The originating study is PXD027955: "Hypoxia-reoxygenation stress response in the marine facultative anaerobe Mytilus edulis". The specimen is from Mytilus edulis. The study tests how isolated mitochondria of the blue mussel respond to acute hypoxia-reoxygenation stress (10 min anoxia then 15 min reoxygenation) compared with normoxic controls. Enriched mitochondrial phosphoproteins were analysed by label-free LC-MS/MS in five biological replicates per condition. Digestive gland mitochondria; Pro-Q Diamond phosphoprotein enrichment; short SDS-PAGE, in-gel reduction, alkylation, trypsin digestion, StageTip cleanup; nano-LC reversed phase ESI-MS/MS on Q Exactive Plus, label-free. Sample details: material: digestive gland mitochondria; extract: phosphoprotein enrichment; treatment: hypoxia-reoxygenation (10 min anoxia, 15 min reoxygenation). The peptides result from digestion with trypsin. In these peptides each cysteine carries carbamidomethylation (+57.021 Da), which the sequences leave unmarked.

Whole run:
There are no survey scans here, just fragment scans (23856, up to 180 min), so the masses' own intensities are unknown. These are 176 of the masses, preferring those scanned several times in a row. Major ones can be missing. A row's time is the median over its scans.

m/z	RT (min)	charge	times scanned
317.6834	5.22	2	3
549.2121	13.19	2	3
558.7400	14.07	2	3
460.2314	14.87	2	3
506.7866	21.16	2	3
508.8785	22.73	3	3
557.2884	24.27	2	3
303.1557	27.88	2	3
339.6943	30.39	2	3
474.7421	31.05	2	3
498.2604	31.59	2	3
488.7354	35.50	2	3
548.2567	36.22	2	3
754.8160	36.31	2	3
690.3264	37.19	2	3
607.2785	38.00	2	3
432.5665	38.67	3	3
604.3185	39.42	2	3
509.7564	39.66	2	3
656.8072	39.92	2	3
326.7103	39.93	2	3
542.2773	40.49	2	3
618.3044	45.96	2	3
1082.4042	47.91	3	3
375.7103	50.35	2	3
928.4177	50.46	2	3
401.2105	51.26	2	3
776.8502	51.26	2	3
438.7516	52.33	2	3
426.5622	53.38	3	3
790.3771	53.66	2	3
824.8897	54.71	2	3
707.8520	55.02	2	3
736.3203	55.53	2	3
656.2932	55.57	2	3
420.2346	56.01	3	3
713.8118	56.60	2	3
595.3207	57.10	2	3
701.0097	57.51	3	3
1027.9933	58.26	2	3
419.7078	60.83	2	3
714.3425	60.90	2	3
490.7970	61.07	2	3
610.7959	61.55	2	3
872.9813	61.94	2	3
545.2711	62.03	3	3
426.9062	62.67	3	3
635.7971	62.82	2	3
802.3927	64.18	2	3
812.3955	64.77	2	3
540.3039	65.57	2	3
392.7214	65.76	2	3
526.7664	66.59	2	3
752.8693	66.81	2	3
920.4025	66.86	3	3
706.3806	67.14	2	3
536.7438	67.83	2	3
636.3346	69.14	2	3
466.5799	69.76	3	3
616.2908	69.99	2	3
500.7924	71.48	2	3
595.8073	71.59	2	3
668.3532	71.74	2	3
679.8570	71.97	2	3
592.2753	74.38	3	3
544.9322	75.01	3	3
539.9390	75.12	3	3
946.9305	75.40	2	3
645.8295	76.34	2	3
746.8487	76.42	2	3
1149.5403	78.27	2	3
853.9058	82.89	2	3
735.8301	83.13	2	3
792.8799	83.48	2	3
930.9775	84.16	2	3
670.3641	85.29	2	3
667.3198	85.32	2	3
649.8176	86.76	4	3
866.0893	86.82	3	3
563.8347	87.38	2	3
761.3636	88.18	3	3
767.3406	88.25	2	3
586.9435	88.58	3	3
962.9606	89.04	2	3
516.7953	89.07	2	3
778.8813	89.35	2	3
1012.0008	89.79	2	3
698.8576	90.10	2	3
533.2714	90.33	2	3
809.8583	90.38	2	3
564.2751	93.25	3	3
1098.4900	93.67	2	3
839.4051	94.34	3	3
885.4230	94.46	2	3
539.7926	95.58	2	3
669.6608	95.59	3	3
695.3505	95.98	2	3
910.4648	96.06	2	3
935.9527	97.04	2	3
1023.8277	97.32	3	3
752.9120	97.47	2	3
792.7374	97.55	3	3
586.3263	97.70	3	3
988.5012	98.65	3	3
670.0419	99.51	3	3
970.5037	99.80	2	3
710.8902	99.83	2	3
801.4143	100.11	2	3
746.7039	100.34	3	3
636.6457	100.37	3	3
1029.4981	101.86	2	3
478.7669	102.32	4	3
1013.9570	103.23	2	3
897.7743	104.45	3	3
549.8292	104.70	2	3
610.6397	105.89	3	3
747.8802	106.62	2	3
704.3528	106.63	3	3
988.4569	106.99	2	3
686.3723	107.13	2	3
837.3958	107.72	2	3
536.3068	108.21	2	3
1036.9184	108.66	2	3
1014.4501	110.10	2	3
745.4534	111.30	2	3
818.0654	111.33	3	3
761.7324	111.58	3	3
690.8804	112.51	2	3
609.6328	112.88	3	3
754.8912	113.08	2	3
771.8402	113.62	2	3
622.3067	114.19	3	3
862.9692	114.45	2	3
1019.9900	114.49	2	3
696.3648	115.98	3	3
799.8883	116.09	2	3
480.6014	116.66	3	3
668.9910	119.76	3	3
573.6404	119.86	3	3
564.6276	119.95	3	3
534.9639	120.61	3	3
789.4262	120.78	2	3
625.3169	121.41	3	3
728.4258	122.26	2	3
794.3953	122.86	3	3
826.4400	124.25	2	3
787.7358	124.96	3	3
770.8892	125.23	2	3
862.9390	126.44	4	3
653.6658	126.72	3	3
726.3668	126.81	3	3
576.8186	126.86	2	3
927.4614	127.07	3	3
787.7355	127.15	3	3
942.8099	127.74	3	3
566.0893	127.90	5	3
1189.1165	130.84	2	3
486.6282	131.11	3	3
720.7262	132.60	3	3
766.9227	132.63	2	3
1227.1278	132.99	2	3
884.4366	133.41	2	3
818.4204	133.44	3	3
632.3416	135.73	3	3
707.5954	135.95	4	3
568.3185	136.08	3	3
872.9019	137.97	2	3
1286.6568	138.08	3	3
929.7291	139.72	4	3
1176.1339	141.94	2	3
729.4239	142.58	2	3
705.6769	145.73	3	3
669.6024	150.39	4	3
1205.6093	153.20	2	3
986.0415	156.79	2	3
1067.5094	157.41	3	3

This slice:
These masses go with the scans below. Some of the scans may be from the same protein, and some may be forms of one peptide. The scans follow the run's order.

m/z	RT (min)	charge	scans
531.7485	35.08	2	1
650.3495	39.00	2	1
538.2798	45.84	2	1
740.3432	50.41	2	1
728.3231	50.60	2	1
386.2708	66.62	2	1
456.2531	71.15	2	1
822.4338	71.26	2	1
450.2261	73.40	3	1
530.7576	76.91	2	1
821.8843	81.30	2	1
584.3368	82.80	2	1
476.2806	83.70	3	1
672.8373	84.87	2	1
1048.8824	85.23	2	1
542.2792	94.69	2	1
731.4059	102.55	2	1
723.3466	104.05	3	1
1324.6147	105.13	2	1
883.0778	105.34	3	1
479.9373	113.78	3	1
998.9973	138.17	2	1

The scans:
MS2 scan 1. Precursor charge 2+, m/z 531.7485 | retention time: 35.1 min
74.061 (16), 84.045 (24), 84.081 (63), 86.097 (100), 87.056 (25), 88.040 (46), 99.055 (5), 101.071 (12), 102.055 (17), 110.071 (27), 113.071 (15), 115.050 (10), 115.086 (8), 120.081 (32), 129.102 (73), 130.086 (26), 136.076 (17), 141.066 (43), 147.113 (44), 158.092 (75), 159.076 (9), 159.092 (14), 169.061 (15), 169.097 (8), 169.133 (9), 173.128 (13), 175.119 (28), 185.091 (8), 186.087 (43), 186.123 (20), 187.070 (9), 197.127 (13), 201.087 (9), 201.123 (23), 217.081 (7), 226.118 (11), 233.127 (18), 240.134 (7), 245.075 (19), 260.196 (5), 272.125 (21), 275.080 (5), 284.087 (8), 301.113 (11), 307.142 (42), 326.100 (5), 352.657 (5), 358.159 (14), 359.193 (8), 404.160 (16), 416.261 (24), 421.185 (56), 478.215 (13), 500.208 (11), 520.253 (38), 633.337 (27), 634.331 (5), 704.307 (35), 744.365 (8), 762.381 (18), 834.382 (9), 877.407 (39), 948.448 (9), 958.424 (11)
Sequences that fit:
* NADELVNCK, probability 99%
Source protein: T-complex protein 1 subunit alpha (MEDL_11912, A0A8S3QQ85)
Fragment assignments: imm. E-H2O 84.045, imm. K-NH3 84.081, imm. L/I 86.097, a1+ 87.056, imm. D 88.040, imm. E 102.055, y1-H2O+ 129.102, y1-NH3+ 130.086, y1+ 147.113, a2+ 158.092, internal AD-CO 159.076, b2-NH3+ 169.061, b2+ 186.087, internal AD 187.070, internal DE-CO 217.081, internal DE 245.075, internal NC 275.080, b3-NH3+ 284.087, b3+ 301.113, y2+ 307.142, internal DEL 358.159, y3-NH3+ 404.160, y3+ 421.185, y4+ 520.253, y5+ 633.337, y6-H2O+ 744.365, y6+ 762.381, y7+ 877.407, y8+ 948.448

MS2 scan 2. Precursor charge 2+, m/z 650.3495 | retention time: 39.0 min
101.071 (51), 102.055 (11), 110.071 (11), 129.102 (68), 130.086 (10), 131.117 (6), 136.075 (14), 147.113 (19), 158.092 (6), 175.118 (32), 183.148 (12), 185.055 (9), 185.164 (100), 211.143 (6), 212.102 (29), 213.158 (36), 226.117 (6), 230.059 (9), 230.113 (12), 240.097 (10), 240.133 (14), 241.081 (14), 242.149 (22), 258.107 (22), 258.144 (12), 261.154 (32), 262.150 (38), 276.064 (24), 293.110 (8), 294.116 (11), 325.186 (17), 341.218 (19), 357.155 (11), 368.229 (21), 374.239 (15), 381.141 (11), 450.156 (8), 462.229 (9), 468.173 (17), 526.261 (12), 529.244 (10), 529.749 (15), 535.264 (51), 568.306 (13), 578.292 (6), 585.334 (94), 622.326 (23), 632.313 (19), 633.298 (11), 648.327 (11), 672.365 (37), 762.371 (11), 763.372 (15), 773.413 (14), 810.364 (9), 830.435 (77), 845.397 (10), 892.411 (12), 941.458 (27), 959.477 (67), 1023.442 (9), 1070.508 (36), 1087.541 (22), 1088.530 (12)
Sequences that fit:
* VLQEGTSPNLNK, probability 99%
Source protein: Receptor protein-tyrosine kinase (MEDL_55070, A0A8S3UNZ7)
Fragment assignments: imm. Q 101.071, imm. E 102.055, y1-H2O+ 129.102, y1-NH3+ 130.086, y1+ 147.113, a2+ 185.164, internal PN 212.102, b2+ 213.158, internal QE-CO 230.113, internal QE-H2O 240.097, internal LQ 242.149, internal QE 258.107, y2+ 261.154, internal PNL 325.186, b3+ 341.218, y3+ 374.239, y10-H2O++ 535.264, y5-NH3+ 568.306, y5+ 585.334, y6+ 672.365, y7+ 773.413, y8+ 830.435, y9-H2O+ 941.458, y9+ 959.477, y10-NH3+ 1070.508, y10+ 1087.541

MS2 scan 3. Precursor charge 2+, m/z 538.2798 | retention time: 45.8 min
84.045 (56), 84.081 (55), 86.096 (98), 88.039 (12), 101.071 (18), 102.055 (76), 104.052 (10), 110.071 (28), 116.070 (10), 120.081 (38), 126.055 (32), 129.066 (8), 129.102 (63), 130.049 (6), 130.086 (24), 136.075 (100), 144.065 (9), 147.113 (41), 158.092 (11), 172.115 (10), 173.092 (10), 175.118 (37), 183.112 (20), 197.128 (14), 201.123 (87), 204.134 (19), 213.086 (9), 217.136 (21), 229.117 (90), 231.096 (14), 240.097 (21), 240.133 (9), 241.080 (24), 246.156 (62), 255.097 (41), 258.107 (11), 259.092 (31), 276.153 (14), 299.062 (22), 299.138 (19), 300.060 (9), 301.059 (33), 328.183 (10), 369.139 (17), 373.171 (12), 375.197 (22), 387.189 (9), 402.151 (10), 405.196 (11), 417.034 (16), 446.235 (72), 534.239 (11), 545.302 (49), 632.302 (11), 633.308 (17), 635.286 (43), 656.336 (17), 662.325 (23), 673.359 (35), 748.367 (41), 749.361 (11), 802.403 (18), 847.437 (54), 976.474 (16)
Sequences that fit:
* VEVLTEEEK, probability 99%
Source protein: Hsp90 chaperone protein kinase-targeting subunit (MEDL_31405, A0A8S3SFA7)
Fragment assignments: imm. E-H2O 84.045, imm. K-NH3 84.081, imm. L/I 86.096, imm. E 102.055, y1-H2O+ 129.102, y1-NH3+ 130.086, y1+ 147.113, a2+ 201.123, b2+ 229.117, y2+ 276.153, b3+ 328.183, y3-H2O+ 387.189, y3+ 405.196, y4+ 534.239, y5+ 635.286, y6+ 748.367, y7+ 847.437, y8+ 976.474

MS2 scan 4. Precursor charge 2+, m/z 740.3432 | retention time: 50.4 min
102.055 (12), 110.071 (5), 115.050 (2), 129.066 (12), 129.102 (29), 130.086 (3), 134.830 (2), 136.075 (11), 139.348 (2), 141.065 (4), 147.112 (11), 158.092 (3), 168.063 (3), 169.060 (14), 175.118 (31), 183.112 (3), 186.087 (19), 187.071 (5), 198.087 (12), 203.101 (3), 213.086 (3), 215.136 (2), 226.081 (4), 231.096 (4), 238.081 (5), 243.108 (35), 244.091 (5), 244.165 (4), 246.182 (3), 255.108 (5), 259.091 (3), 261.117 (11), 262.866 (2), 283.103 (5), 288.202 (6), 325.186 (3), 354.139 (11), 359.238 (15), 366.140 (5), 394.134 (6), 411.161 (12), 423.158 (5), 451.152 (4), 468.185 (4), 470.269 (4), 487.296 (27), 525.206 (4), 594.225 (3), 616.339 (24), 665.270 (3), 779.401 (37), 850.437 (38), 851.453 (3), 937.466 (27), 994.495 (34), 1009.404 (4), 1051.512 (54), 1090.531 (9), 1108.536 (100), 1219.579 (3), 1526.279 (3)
Sequences that fit:
* EGGQGGGSAYEQALR, probability 99%
Source protein: T-complex protein 1 subunit alpha (MEDL_11912, A0A8S3QQ85)
Fragment assignments: a1+ 102.055, internal GG 115.050, imm. Y 136.075, y1-NH3+ 158.092, b2-H2O+ 169.060, y1+ 175.118, internal GQ 186.087, b2+ 187.071, b3-H2O+ 226.081, internal GGQ 243.108, b3+ 244.091, y2+ 288.202, b4-H2O+ 354.139, y3+ 359.238, b5-H2O+ 411.161, b6-H2O+ 468.185, y4-NH3+ 470.269, y4+ 487.296, b7-H2O+ 525.206, y5+ 616.339, y6+ 779.401, y7+ 850.437, y8+ 937.466, y9+ 994.495, y10+ 1051.512, y11-H2O+ 1090.531, y11+ 1108.536

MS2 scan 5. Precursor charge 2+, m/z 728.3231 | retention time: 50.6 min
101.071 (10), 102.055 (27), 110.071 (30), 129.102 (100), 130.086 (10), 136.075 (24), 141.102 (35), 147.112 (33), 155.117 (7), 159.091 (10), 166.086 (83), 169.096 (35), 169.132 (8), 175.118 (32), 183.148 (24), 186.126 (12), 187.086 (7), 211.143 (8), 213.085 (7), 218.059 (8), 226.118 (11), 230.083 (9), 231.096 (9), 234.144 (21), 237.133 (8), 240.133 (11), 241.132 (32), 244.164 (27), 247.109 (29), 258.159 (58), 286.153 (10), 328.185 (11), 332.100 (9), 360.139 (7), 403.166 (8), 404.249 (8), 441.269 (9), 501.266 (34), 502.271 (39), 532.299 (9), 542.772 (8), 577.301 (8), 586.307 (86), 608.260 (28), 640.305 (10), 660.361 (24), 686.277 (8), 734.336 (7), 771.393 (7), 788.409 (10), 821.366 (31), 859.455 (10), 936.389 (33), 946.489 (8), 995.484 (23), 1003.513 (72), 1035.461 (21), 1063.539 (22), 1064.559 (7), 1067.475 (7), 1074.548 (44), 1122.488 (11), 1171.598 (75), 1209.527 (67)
Sequences that fit:
* VM[Oxidation]SSVDNVCCIR, probability 99%
Source protein: Receptor protein-tyrosine kinase (MEDL_55070, A0A8S3UNZ7)
Fragment assignments: y1+ 175.118, b2+ 247.109, b4-H2O+ 403.166, y4+ 608.260, y6+ 821.366, y7+ 936.389, y8+ 1035.461, y9+ 1122.488, y10+ 1209.527

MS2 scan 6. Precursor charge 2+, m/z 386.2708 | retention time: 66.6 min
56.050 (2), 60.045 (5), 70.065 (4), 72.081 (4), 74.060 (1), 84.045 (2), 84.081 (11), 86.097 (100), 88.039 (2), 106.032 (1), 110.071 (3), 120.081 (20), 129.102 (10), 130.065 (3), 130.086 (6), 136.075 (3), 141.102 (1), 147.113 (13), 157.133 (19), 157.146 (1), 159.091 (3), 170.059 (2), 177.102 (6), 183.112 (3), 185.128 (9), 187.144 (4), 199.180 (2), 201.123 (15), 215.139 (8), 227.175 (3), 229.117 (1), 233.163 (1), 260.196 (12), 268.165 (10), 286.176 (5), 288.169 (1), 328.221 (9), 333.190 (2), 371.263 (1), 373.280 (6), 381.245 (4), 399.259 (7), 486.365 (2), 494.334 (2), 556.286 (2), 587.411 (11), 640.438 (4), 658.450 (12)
Sequences that fit:
* LATLLIK, probability 95%
Source protein: OPA3 (MEDL_53093, A0A8S3UA12)
Fragment assignments: imm. T 74.060, imm. K-NH3 84.081, imm. L/I 86.097, y1-H2O+ 129.102, y1-NH3+ 130.086, y1+ 147.113, a2+ 157.133, b2+ 185.128, internal TL-CO 187.144, internal LL-CO 199.180, internal TL 215.139, internal LL 227.175, y2+ 260.196, b3-H2O+ 268.165, b3+ 286.176, internal TLL 328.221, a4+ 371.263, y3+ 373.280, b4-H2O+ 381.245, b4+ 399.259, y4+ 486.365, b5-H2O+ 494.334, y5+ 587.411, y6-H2O+ 640.438, y6+ 658.450

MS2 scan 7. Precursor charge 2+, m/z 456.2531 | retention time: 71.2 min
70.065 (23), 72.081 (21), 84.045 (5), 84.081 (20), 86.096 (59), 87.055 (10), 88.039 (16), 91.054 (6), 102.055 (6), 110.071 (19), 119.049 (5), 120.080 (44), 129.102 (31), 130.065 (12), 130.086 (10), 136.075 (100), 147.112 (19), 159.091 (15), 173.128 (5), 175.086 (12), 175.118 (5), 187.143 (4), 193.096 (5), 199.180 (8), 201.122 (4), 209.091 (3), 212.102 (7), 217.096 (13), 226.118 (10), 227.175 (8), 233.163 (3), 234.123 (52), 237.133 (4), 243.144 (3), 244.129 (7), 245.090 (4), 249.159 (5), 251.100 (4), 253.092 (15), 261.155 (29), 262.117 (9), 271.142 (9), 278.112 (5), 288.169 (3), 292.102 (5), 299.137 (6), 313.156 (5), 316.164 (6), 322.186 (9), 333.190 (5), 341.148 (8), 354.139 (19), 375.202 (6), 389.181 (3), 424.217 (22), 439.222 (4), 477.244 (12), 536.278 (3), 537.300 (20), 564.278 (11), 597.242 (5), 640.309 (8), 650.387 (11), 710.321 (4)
Sequences that fit:
* NFLIYNK, probability 99%
Source protein: PXMP4 (MEDL_52754, A0A8S3UGY7)
Fragment assignments: imm. K-NH3 84.081, imm. L/I 86.096, a1+ 87.055, imm. F 120.080, y1-H2O+ 129.102, y1-NH3+ 130.086, imm. Y 136.075, y1+ 147.112, internal LI-CO 199.180, internal LI 227.175, a2+ 234.123, y2-H2O+ 243.144, y2-NH3+ 244.129, b2-NH3+ 245.090, y2+ 261.155, b2+ 262.117, internal YN 278.112, b3+ 375.202, y3+ 424.217, y4+ 537.300, y5+ 650.387

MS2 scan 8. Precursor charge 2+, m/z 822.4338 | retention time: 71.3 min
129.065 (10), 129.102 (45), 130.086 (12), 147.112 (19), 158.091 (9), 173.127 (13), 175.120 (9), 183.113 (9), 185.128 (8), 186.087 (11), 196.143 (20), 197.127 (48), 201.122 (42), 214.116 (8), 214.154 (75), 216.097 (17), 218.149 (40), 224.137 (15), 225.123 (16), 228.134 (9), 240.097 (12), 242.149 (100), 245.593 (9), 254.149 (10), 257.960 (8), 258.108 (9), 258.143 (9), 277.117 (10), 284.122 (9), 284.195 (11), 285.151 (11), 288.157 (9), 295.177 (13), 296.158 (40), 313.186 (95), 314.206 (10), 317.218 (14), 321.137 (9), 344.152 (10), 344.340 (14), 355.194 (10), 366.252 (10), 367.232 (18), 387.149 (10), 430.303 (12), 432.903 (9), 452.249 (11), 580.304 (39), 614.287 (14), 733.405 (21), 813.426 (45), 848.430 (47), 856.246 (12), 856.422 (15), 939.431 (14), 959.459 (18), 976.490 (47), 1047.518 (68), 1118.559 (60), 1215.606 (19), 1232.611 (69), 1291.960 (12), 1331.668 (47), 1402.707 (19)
Sequences that fit:
* QLAVNAAQDSTDLVAK, probability 99%
Source protein: T-complex protein 1 subunit alpha (MEDL_11912, A0A8S3QQ85)
Fragment assignments: y1-H2O+ 129.102, y1-NH3+ 130.086, y1+ 147.112, internal NA-CO 158.091, internal LA 185.128, internal NA 186.087, y2-NH3+ 201.122, internal VN 214.116, a2+ 214.154, y2+ 218.149, b2-H2O+ 224.137, b2-NH3+ 225.123, b2+ 242.149, internal LAV 284.195, b3-H2O+ 295.177, b3-NH3+ 296.158, b3+ 313.186, y3+ 317.218, y4+ 430.303, b6-NH3+ 580.304, y7+ 733.405, precursor-H2O++ 813.426, y8+ 848.430, y9-NH3+ 959.459, y9+ 976.490, y10+ 1047.518, y11+ 1118.559, y12+ 1232.611, y13+ 1331.668, y14+ 1402.707

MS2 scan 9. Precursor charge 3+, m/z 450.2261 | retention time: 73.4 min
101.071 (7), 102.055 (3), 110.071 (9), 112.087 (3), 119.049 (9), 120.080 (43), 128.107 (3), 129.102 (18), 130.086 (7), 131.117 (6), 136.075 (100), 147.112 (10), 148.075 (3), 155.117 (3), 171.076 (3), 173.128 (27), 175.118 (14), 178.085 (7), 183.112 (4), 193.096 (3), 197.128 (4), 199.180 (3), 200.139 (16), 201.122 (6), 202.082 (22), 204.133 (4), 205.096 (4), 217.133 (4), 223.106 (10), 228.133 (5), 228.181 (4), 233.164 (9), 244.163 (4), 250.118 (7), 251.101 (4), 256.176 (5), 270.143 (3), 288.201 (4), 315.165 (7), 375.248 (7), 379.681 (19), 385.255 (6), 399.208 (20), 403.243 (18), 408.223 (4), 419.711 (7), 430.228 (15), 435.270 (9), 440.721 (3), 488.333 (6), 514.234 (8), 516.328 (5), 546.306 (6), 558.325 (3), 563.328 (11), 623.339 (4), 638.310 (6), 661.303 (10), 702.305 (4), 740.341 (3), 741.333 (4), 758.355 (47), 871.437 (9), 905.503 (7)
Sequences that fit:
* YSNILPFDHSR, probability 99%
Source protein: protein-tyrosine-phosphatase (MEDL_7018, A0A8S3Q5G3)
Fragment assignments: imm. H 110.071, imm. R-NH3 112.087, imm. F 120.080, imm. Y 136.075, y1+ 175.118, internal NI-CO 200.139, internal SN 202.082, a2+ 223.106, internal NI 228.133, b2+ 251.101, internal SNI 315.165, y6++ 379.681, y3+ 399.208, y4+ 514.234, y5+ 661.303, y6-H2O+ 740.341, y6-NH3+ 741.333, y6+ 758.355, y7+ 871.437

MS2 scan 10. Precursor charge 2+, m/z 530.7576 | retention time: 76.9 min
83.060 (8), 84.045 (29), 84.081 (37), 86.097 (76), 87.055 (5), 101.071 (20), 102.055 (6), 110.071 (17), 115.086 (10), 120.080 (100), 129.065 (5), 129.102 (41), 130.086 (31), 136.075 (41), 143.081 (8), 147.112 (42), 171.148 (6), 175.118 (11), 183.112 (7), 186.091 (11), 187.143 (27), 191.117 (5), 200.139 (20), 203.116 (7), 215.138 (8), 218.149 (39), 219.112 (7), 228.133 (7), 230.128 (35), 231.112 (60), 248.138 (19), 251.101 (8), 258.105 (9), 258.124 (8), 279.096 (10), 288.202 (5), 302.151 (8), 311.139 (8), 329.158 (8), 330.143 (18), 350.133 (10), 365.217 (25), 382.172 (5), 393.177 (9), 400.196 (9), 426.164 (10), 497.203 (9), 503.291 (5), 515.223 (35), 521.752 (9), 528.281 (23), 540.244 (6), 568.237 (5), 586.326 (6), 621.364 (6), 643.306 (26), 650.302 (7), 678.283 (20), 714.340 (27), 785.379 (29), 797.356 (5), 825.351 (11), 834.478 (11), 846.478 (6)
Sequences that fit:
* QFAADYFAK, probability 99%
Source protein: cAMP-dependent protein kinase type II regulatory subunit (MEDL_45752, A0A8S3THE1)
Fragment assignments: imm. Q-NH3 84.045, imm. K-NH3 84.081, a1+ 101.071, internal AA-CO 115.086, imm. F 120.080, y1-H2O+ 129.102, y1-NH3+ 130.086, imm. Y 136.075, internal AA 143.081, y1+ 147.112, internal FA-CO 191.117, y2-H2O+ 200.139, y2+ 218.149, internal FA 219.112, a2+ 248.138, internal DY-CO 251.101, internal AAD 258.105, b2-H2O+ 258.124, internal DY 279.096, internal YF 311.139, b3-H2O+ 329.158, b3-NH3+ 330.143, internal ADY 350.133, y3+ 365.217, internal YFA 382.172, b4-H2O+ 400.196, internal DYF 426.164, internal ADYF 497.203, b5-H2O+ 515.223, precursor-H2O++ 521.752, y4+ 528.281, y5+ 643.306, b6-H2O+ 678.283, y6+ 714.340, y7+ 785.379, b7-H2O+ 825.351

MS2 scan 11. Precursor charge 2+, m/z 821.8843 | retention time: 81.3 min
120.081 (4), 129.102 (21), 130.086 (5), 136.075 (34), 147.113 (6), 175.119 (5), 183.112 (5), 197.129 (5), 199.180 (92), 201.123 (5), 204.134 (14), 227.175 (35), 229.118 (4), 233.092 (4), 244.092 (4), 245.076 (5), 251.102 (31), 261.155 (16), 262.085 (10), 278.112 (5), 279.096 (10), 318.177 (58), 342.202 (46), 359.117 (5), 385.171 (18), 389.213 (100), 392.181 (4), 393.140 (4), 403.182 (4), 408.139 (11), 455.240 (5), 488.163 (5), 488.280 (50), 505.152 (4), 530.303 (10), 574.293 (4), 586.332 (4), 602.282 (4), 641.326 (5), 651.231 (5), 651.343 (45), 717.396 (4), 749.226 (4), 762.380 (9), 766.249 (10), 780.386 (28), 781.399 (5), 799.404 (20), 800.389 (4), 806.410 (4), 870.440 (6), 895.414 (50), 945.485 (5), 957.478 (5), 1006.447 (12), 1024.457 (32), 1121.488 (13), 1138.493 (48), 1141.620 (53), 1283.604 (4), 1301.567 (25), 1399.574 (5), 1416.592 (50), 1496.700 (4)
Sequences that fit:
* LLDYNEDEYVAGGGK, probability 99%
Source protein: Receptor protein-tyrosine kinase (MEDL_55070, A0A8S3UNZ7)
Fragment assignments: y1-H2O+ 129.102, y1-NH3+ 130.086, imm. Y 136.075, y1+ 147.113, a2+ 199.180, internal LD-CO 201.123, y2+ 204.134, b2+ 227.175, internal LD 229.118, internal NE 244.092, internal ED 245.076, internal DY-CO 251.102, y3+ 261.155, internal YN 278.112, internal DY 279.096, y4+ 318.177, b3+ 342.202, internal NED 359.117, y5+ 389.213, internal LDY 392.181, internal DYN 393.140, internal DEY 408.139, internal NEDE 488.163, y6+ 488.280, b5-NH3+ 602.282, y7+ 651.343, y8-H2O+ 762.380, y8+ 780.386, y9+ 895.414, y10-H2O+ 1006.447, y10+ 1024.457, y11+ 1138.493, y12+ 1301.567, y13-NH3+ 1399.574, y13+ 1416.592

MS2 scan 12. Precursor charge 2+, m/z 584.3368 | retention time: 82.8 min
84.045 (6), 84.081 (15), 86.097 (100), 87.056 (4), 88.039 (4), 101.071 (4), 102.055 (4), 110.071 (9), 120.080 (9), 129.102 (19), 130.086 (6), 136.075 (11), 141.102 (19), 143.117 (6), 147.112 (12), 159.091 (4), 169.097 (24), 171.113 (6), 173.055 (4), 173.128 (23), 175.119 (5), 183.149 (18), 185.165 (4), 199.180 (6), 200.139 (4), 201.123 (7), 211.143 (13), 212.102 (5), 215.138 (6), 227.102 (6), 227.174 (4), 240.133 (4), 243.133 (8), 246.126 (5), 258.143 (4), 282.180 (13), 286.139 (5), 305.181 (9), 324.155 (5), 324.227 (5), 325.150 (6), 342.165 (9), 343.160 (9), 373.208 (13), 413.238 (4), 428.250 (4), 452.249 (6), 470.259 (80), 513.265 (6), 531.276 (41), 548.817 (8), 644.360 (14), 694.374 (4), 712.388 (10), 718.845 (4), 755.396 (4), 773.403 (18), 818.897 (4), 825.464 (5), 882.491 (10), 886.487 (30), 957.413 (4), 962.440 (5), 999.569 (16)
Sequences that fit:
* APLLELPEGTK, probability 99%
Source protein: Receptor protein-tyrosine kinase (MEDL_55070, A0A8S3UNZ7)
Fragment assignments: imm. E-H2O 84.045, imm. K-NH3 84.081, imm. L/I 86.097, imm. E 102.055, y1-H2O+ 129.102, y1-NH3+ 130.086, a2+ 141.102, y1+ 147.112, b2+ 169.097, internal PL-CO 183.149, internal LL-CO 199.180, internal PL 211.143, internal LE-CO 215.138, internal PE 227.102, internal LL 227.174, internal LE 243.133, b3+ 282.180, y3+ 305.181, internal PLL 324.227, y5-H2O+ 513.265, y5+ 531.276, y10++ 548.817, y6+ 644.360, y7-H2O+ 755.396, y7+ 773.403, y8+ 886.487, y9+ 999.569

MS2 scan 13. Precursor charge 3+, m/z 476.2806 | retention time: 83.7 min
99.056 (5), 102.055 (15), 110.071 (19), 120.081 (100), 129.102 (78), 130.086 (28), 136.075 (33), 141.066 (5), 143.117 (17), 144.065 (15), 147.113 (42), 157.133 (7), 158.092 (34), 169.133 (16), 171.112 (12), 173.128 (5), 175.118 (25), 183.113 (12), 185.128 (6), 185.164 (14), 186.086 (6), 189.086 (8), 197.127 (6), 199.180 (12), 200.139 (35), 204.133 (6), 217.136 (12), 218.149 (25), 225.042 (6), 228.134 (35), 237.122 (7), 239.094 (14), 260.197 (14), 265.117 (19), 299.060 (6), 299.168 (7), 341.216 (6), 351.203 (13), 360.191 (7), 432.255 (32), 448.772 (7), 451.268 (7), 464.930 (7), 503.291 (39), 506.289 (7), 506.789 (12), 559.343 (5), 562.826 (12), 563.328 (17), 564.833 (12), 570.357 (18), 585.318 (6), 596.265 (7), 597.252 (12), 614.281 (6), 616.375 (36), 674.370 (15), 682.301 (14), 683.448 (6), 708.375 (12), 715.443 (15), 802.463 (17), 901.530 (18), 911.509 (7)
Sequences that fit:
* NALNIVKDDLIAK, probability 99%
Source protein: SPAG9 (MEDL_18121, A0A8S3R9W6)
Fragment assignments: y1-H2O+ 129.102, y1-NH3+ 130.086, y1+ 147.113, a2+ 158.092, b2+ 186.086, y2-H2O+ 200.139, y2+ 218.149, b3+ 299.168, internal LNI 341.216, y8++ 451.268, y5+ 559.343, y10++ 564.833, y6+ 674.370, y7+ 802.463, y8+ 901.530

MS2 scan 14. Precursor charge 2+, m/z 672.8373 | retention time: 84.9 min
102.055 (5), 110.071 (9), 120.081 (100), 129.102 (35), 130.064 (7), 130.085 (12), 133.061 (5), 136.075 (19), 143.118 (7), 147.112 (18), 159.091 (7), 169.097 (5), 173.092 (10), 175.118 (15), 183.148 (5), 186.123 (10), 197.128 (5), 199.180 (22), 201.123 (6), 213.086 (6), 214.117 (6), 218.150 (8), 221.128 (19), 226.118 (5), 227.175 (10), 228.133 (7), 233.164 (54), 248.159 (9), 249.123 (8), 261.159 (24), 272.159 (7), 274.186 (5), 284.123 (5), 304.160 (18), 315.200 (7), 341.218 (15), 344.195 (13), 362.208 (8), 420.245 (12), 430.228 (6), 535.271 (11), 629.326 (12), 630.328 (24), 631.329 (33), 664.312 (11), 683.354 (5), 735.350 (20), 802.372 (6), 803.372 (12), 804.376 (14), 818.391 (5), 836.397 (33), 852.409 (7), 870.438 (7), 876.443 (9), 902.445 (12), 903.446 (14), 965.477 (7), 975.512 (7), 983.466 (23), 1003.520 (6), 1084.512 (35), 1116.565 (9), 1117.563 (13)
Sequences that fit:
* FLTFTAEDTATK, probability 99%
Source protein: Uncharacterized protein (MEDL_43342, A0A8S3T9G0)
Fragment assignments: imm. E 102.055, imm. F 120.081, y1-H2O+ 129.102, y1-NH3+ 130.085, y1+ 147.112, internal TA 173.092, internal TF-CO 221.128, a2+ 233.164, y2+ 248.159, internal TF 249.123, b2+ 261.159, b3-H2O+ 344.195, b3+ 362.208, y4+ 420.245, y5+ 535.271, y6+ 664.312, y7+ 735.350, y8-H2O+ 818.391, y8+ 836.397, y9+ 983.466, y10+ 1084.512

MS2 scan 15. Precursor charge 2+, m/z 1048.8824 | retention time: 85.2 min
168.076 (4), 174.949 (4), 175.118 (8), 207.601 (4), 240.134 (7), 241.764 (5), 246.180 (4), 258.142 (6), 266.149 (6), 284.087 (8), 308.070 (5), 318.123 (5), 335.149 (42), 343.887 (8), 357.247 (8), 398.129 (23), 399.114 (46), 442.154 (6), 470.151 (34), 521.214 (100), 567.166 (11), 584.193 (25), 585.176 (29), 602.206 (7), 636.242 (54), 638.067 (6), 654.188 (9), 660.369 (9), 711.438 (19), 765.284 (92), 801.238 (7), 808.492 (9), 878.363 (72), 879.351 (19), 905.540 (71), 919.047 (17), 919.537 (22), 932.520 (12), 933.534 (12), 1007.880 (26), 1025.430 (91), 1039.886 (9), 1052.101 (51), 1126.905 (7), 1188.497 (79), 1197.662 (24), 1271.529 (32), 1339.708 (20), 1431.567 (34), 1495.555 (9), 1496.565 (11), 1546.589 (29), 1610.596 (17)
Sequences that fit:
* QGDDADCM[Oxidation]YFIEDGECR, probability 99%
Source protein: cAMP-dependent protein kinase type II regulatory subunit (MEDL_45752, A0A8S3THE1)
Fragment assignments: b2-H2O+ 168.076, y1+ 175.118, b3-NH3+ 284.087, internal CM[Oxidation] 308.070, y2-NH3+ 318.123, y2+ 335.149, b4-H2O+ 398.129, b4-NH3+ 399.114, b5-NH3+ 470.151, y4+ 521.214, b6-H2O+ 584.193, b6-NH3+ 585.176, b6+ 602.206, y5+ 636.242, y6+ 765.284, y7+ 878.363, y8+ 1025.430, precursor-H2O++ 1039.886, y9+ 1188.497, y10-CH4SO+ 1271.529, y11-CH4SO+ 1431.567, y11+ 1495.555, y11+ isotope 1496.565, y12-CH4SO+ 1546.589, y12+ 1610.596

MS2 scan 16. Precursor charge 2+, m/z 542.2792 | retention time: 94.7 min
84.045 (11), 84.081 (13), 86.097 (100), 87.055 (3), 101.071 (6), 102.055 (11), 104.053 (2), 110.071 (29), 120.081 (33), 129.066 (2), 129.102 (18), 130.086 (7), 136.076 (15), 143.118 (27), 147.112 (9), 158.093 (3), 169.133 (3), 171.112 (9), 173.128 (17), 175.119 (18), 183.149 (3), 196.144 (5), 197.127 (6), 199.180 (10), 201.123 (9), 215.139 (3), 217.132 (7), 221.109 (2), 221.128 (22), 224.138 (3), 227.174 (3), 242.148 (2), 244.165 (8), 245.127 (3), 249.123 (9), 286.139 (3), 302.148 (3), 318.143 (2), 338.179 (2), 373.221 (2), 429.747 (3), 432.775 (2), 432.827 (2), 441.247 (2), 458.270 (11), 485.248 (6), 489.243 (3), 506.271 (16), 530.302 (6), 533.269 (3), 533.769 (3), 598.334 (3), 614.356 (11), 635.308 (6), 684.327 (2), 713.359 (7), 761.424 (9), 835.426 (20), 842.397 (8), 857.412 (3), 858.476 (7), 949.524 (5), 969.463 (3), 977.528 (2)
Sequences that fit:
* QLEDIFYR, probability 99%
Source protein: PLD3_4 (MEDL_45614, A0A8S3TNL2)
Fragment assignments: imm. E-H2O 84.045, imm. L/I 86.097, a1+ 101.071, imm. E 102.055, imm. F 120.081, imm. Y 136.076, y1-NH3+ 158.093, y1+ 175.119, b2-H2O+ 224.138, b2+ 242.148, y2+ 338.179, y3+ 485.248, precursor-H2O++ 533.269, precursor-NH3++ 533.769, y4+ 598.334, y5+ 713.359, y6+ 842.397

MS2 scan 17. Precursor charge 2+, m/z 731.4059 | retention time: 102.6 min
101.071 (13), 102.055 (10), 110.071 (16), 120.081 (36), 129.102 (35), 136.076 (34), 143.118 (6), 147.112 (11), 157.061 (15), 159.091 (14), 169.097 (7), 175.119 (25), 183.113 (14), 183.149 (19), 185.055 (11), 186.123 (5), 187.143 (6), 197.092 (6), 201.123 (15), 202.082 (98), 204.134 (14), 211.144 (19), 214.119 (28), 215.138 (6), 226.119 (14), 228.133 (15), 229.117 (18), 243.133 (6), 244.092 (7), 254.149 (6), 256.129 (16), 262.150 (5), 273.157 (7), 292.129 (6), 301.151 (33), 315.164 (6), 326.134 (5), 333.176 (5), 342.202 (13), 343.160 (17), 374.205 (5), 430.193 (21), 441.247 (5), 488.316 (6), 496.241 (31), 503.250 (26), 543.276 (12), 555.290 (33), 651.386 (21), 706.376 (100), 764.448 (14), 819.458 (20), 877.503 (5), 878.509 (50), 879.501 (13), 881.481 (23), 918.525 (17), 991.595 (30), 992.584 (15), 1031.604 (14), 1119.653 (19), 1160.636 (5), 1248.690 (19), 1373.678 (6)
Sequences that fit:
* VNEQINLYLLSR, probability 99%
Source protein: PXMP4 (MEDL_52754, A0A8S3UGY7)
Fragment assignments: imm. Q 101.071, imm. E 102.055, imm. Y 136.076, y1+ 175.119, a2+ 186.123, b2-NH3+ 197.092, b2+ 214.119, y2+ 262.150, a3+ 315.164, b3-NH3+ 326.134, b3+ 343.160, y4+ 488.316, y5+ 651.386, y7+ 878.509, y8+ 991.595, y9+ 1119.653, y10+ 1248.690
Probable second peptide in the scan: SNVEIVIPIYEGK (2+), giving y1+ 147.112, b2+ 202.082, y2+ 204.134, b3+ 301.151, y3+ 333.176, b4+ 430.193, y4+ 496.241, b5+ 543.276, y6+ 706.376, y7+ 819.458, y8+ 918.525

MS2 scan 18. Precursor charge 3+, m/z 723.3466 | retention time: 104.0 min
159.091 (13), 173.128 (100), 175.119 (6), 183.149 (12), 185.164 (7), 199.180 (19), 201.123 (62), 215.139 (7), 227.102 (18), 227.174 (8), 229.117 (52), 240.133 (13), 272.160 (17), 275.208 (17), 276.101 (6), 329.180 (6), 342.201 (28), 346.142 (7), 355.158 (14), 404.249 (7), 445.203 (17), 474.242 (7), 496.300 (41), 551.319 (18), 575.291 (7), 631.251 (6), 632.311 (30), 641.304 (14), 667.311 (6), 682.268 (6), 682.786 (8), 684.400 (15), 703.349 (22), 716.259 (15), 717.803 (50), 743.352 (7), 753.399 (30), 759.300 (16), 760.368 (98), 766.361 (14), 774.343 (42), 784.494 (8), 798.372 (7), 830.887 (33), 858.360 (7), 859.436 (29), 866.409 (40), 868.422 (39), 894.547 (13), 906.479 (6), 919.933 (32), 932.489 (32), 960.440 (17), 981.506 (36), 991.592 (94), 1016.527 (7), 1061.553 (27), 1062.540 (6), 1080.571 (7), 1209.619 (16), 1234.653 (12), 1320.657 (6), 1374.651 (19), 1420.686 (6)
Sequences that fit:
* SLEPEQM[Oxidation]QEVLDAMFEKK, probability 99%
Source protein: cAMP-dependent protein kinase type II regulatory subunit (MEDL_45752, A0A8S3THE1)
Fragment assignments: a2+ 173.128, b2+ 201.123, y2+ 275.208, internal EVL 342.201, internal PEQ 355.158, y3+ 404.249, y4+ 551.319, y6+ 753.399, internal PEQM[Oxidation]QE 759.300, y13-NH3++ 798.372, y7+ 868.422, y15++ 919.933, y8+ 981.506, y9+ 1080.571, y10+ 1209.619, y11-NH3+ 1320.657

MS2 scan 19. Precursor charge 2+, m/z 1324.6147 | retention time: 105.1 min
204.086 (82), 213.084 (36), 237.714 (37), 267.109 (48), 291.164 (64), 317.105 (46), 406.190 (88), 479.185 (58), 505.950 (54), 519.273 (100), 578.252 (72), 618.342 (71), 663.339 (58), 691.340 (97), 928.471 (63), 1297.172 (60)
Sequences that fit:
* VLPDEHVIDQGDDGDNFYVIDSGK via the M+1 peak, probability 80%
* VLPDEHVIDQGDDGDN[Deamidated]FYVIDSGK, probability 5%
A deamidated peptide is hard to tell from a heavier isotope of the unmodified one.
Source protein: cAMP-dependent protein kinase type II regulatory subunit (MEDL_45752, A0A8S3THE1)
Fragment assignments, taking the likeliest candidate: internal PD 213.084, internal EH 267.109, y3+ 291.164, y4+ 406.190, internal PDEH 479.185, y5+ 519.273, internal PDEHV 578.252, y6+ 618.342, a6+ 663.339, b6+ 691.340, y8+ 928.471

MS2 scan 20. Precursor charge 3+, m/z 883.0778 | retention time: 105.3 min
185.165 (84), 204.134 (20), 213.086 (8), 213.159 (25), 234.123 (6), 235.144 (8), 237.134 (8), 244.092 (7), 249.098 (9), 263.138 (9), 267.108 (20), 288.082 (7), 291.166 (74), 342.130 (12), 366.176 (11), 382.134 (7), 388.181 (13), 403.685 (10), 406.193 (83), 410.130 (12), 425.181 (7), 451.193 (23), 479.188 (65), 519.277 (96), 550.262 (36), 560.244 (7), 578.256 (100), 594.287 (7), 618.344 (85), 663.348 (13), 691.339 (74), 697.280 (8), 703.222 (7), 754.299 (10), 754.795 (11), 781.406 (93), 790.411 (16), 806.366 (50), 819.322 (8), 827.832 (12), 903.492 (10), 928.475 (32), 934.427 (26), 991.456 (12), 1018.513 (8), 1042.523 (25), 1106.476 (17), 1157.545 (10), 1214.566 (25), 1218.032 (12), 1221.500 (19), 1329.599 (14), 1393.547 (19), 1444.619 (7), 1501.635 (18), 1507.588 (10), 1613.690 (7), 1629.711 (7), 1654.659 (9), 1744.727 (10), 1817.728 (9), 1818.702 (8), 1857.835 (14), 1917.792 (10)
Sequences that fit:
* VLPDEHVIDQGDDGDNFYVIDSGK, probability 99%
Source protein: cAMP-dependent protein kinase type II regulatory subunit (MEDL_45752, A0A8S3THE1)
Fragment assignments: a2+ 185.165, y2+ 204.134, internal PD 213.086, b2+ 213.159, internal YV-CO 235.144, internal HV 237.134, internal DQ 244.092, internal EH-H2O 249.098, internal YV 263.138, internal EH 267.108, internal GDD 288.082, y3+ 291.166, internal PDE 342.130, internal EHV 366.176, internal DEH 382.134, y4-H2O+ 388.181, y4+ 406.193, internal NFY 425.181, internal PDEH 479.188, y5+ 519.277, internal PDEHV 578.256, y6+ 618.344, a6+ 663.348, b6+ 691.339, y7+ 781.406, b7+ 790.411, b8+ 903.492, y8+ 928.475, b9+ 1018.513, y9+ 1042.523, y10+ 1157.545, y11+ 1214.566, y22++ 1218.032, y12+ 1329.599, y13+ 1444.619, y14+ 1501.635, y15+ 1629.711, y16+ 1744.727

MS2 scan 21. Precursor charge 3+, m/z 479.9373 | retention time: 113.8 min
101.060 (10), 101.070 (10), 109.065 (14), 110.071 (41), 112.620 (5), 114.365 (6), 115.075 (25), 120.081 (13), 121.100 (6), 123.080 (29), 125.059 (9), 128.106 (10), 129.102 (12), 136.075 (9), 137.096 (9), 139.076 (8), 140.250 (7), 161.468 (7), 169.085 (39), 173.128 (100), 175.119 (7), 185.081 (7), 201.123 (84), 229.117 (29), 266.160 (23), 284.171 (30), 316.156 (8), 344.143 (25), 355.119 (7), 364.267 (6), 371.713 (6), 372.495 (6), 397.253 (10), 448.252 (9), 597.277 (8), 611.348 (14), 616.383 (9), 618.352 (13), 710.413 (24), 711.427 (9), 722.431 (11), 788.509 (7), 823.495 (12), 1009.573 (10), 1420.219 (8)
Sequences that fit:
* TVDIDAIVDVIHK, probability 99%
Source protein: PLD3_4 (MEDL_45614, A0A8S3TNL2)
Fragment assignments: imm. H 110.071, y1-H2O+ 129.102, a2+ 173.128, b2+ 201.123, internal DI 229.117, y2-H2O+ 266.160, y2+ 284.171, b3+ 316.156, internal DID 344.143, y3+ 397.253, b6-H2O+ 597.277, y5+ 611.348, y6+ 710.413, y7+ 823.495, y9+ 1009.573

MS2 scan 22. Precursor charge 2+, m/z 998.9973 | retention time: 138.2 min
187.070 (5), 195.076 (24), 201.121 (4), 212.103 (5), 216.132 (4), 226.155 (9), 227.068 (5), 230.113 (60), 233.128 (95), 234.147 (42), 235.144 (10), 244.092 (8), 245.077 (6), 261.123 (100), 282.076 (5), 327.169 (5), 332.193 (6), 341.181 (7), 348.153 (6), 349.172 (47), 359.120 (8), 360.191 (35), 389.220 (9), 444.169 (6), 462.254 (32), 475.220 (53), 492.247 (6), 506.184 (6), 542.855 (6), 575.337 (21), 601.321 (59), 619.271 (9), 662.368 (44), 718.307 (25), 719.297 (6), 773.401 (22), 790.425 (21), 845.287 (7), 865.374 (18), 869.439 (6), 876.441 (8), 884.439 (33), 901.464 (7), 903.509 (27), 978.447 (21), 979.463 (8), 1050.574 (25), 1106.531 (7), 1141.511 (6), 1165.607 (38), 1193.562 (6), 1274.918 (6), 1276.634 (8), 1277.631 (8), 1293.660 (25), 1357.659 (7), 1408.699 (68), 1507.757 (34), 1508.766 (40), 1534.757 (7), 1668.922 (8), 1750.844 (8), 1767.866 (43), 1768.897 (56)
Sequences that fit:
* TQPYVDQDFLQSLIDSK, probability 99%
Source protein: Uncharacterized protein (MEDL_43342, A0A8S3T9G0)
Fragment assignments: internal SL 201.121, b2-H2O+ 212.103, y2-H2O+ 216.132, b2+ 230.113, internal PY-CO 233.128, y2+ 234.147, internal DQ 244.092, internal PY 261.123, b3+ 327.169, y3+ 349.172, internal DQD 359.120, internal PYV 360.191, y4+ 462.254, internal PYVD 475.220, internal DQDF 506.184, y5+ 575.337, y6+ 662.368, y7-NH3+ 773.401, y7+ 790.425, y15++ 884.439, y8+ 903.509, y9+ 1050.574, y10+ 1165.607, y11-NH3+ 1276.634, y11-NH3+ isotope 1277.631, y11+ 1293.660, y12+ 1408.699, y13+ 1507.757, y13+ isotope 1508.766, y15-NH3+ 1750.844, y15+ 1767.866

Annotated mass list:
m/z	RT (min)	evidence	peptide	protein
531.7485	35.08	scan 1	NADELVNCK	T-complex protein 1 subunit alpha (A0A8S3QQ85)
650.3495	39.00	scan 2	VLQEGTSPNLNK	Receptor protein-tyrosine kinase (A0A8S3UNZ7)
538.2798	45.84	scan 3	VEVLTEEEK	Hsp90 chaperone protein kinase-targeting subunit (A0A8S3SFA7)
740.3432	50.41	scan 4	EGGQGGGSAYEQALR	T-complex protein 1 subunit alpha (A0A8S3QQ85)
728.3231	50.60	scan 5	VM[Oxidation]SSVDNVCCIR	Receptor protein-tyrosine kinase (A0A8S3UNZ7)
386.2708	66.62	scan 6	LATLLIK	OPA3 (A0A8S3UA12)
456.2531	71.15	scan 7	NFLIYNK	PXMP4 (A0A8S3UGY7)
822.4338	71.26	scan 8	QLAVNAAQDSTDLVAK	T-complex protein 1 subunit alpha (A0A8S3QQ85)
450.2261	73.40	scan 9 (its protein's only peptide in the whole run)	YSNILPFDHSR	protein-tyrosine-phosphatase (A0A8S3Q5G3) (rests on one peptide)
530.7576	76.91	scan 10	QFAADYFAK	cAMP-dependent protein kinase type II regulatory subunit (A0A8S3THE1)
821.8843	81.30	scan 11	LLDYNEDEYVAGGGK	Receptor protein-tyrosine kinase (A0A8S3UNZ7)
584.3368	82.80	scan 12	APLLELPEGTK	Receptor protein-tyrosine kinase (A0A8S3UNZ7)
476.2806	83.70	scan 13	NALNIVKDDLIAK	SPAG9 (A0A8S3R9W6)
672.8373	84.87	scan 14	FLTFTAEDTATK	Uncharacterized protein (A0A8S3T9G0)
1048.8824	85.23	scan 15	QGDDADCM[Oxidation]YFIEDGECR	cAMP-dependent protein kinase type II regulatory subunit (A0A8S3THE1)
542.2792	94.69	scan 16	QLEDIFYR	PLD3_4 (A0A8S3TNL2)
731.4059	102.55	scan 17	VNEQINLYLLSR	PXMP4 (A0A8S3UGY7)
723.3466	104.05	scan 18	SLEPEQM[Oxidation]QEVLDAMFEKK	cAMP-dependent protein kinase type II regulatory subunit (A0A8S3THE1)
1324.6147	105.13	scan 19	VLPDEHVIDQGDDGDNFYVIDSGK via the M+1 peak (uncertain)	cAMP-dependent protein kinase type II regulatory subunit (A0A8S3THE1)
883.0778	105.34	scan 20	VLPDEHVIDQGDDGDNFYVIDSGK	cAMP-dependent protein kinase type II regulatory subunit (A0A8S3THE1)
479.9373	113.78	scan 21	TVDIDAIVDVIHK	PLD3_4 (A0A8S3TNL2)
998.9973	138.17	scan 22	TQPYVDQDFLQSLIDSK	Uncharacterized protein (A0A8S3T9G0)

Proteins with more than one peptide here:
- Scans 1, 4 and 8: 3 peptides of T-complex protein 1 subunit alpha (MEDL_11912, A0A8S3QQ85). These scans cover residues 106-114, 454-469 and 539-553 of its 558 residues.
- Scans 2, 5, 11 and 12: 4 peptides of Receptor protein-tyrosine kinase (MEDL_55070, A0A8S3UNZ7). These scans cover residues 876-887, 895-906, 991-1005 and 1202-1212 of its 1405 residues.
- Scans 7 and 17: 2 peptides of PXMP4 (MEDL_52754, A0A8S3UGY7). These scans cover residues 114-125 and 193-199 of its 199 residues.
- Scans 10, 15, 18, 19 and 20: 4 peptides of cAMP-dependent protein kinase type II regulatory subunit (MEDL_45752, A0A8S3THE1). These scans cover residues 30-38, 122-163 and 267-283 of its 372 residues.
- Scans 14 and 22: 2 peptides of Uncharacterized protein (MEDL_43342, A0A8S3T9G0). These scans cover residues 86-102 and 242-253 of its 356 residues.
- Scans 16 and 21: 2 peptides of PLD3_4 (MEDL_45614, A0A8S3TNL2). These scans cover residues 316-328 and 476-483 of its 506 residues.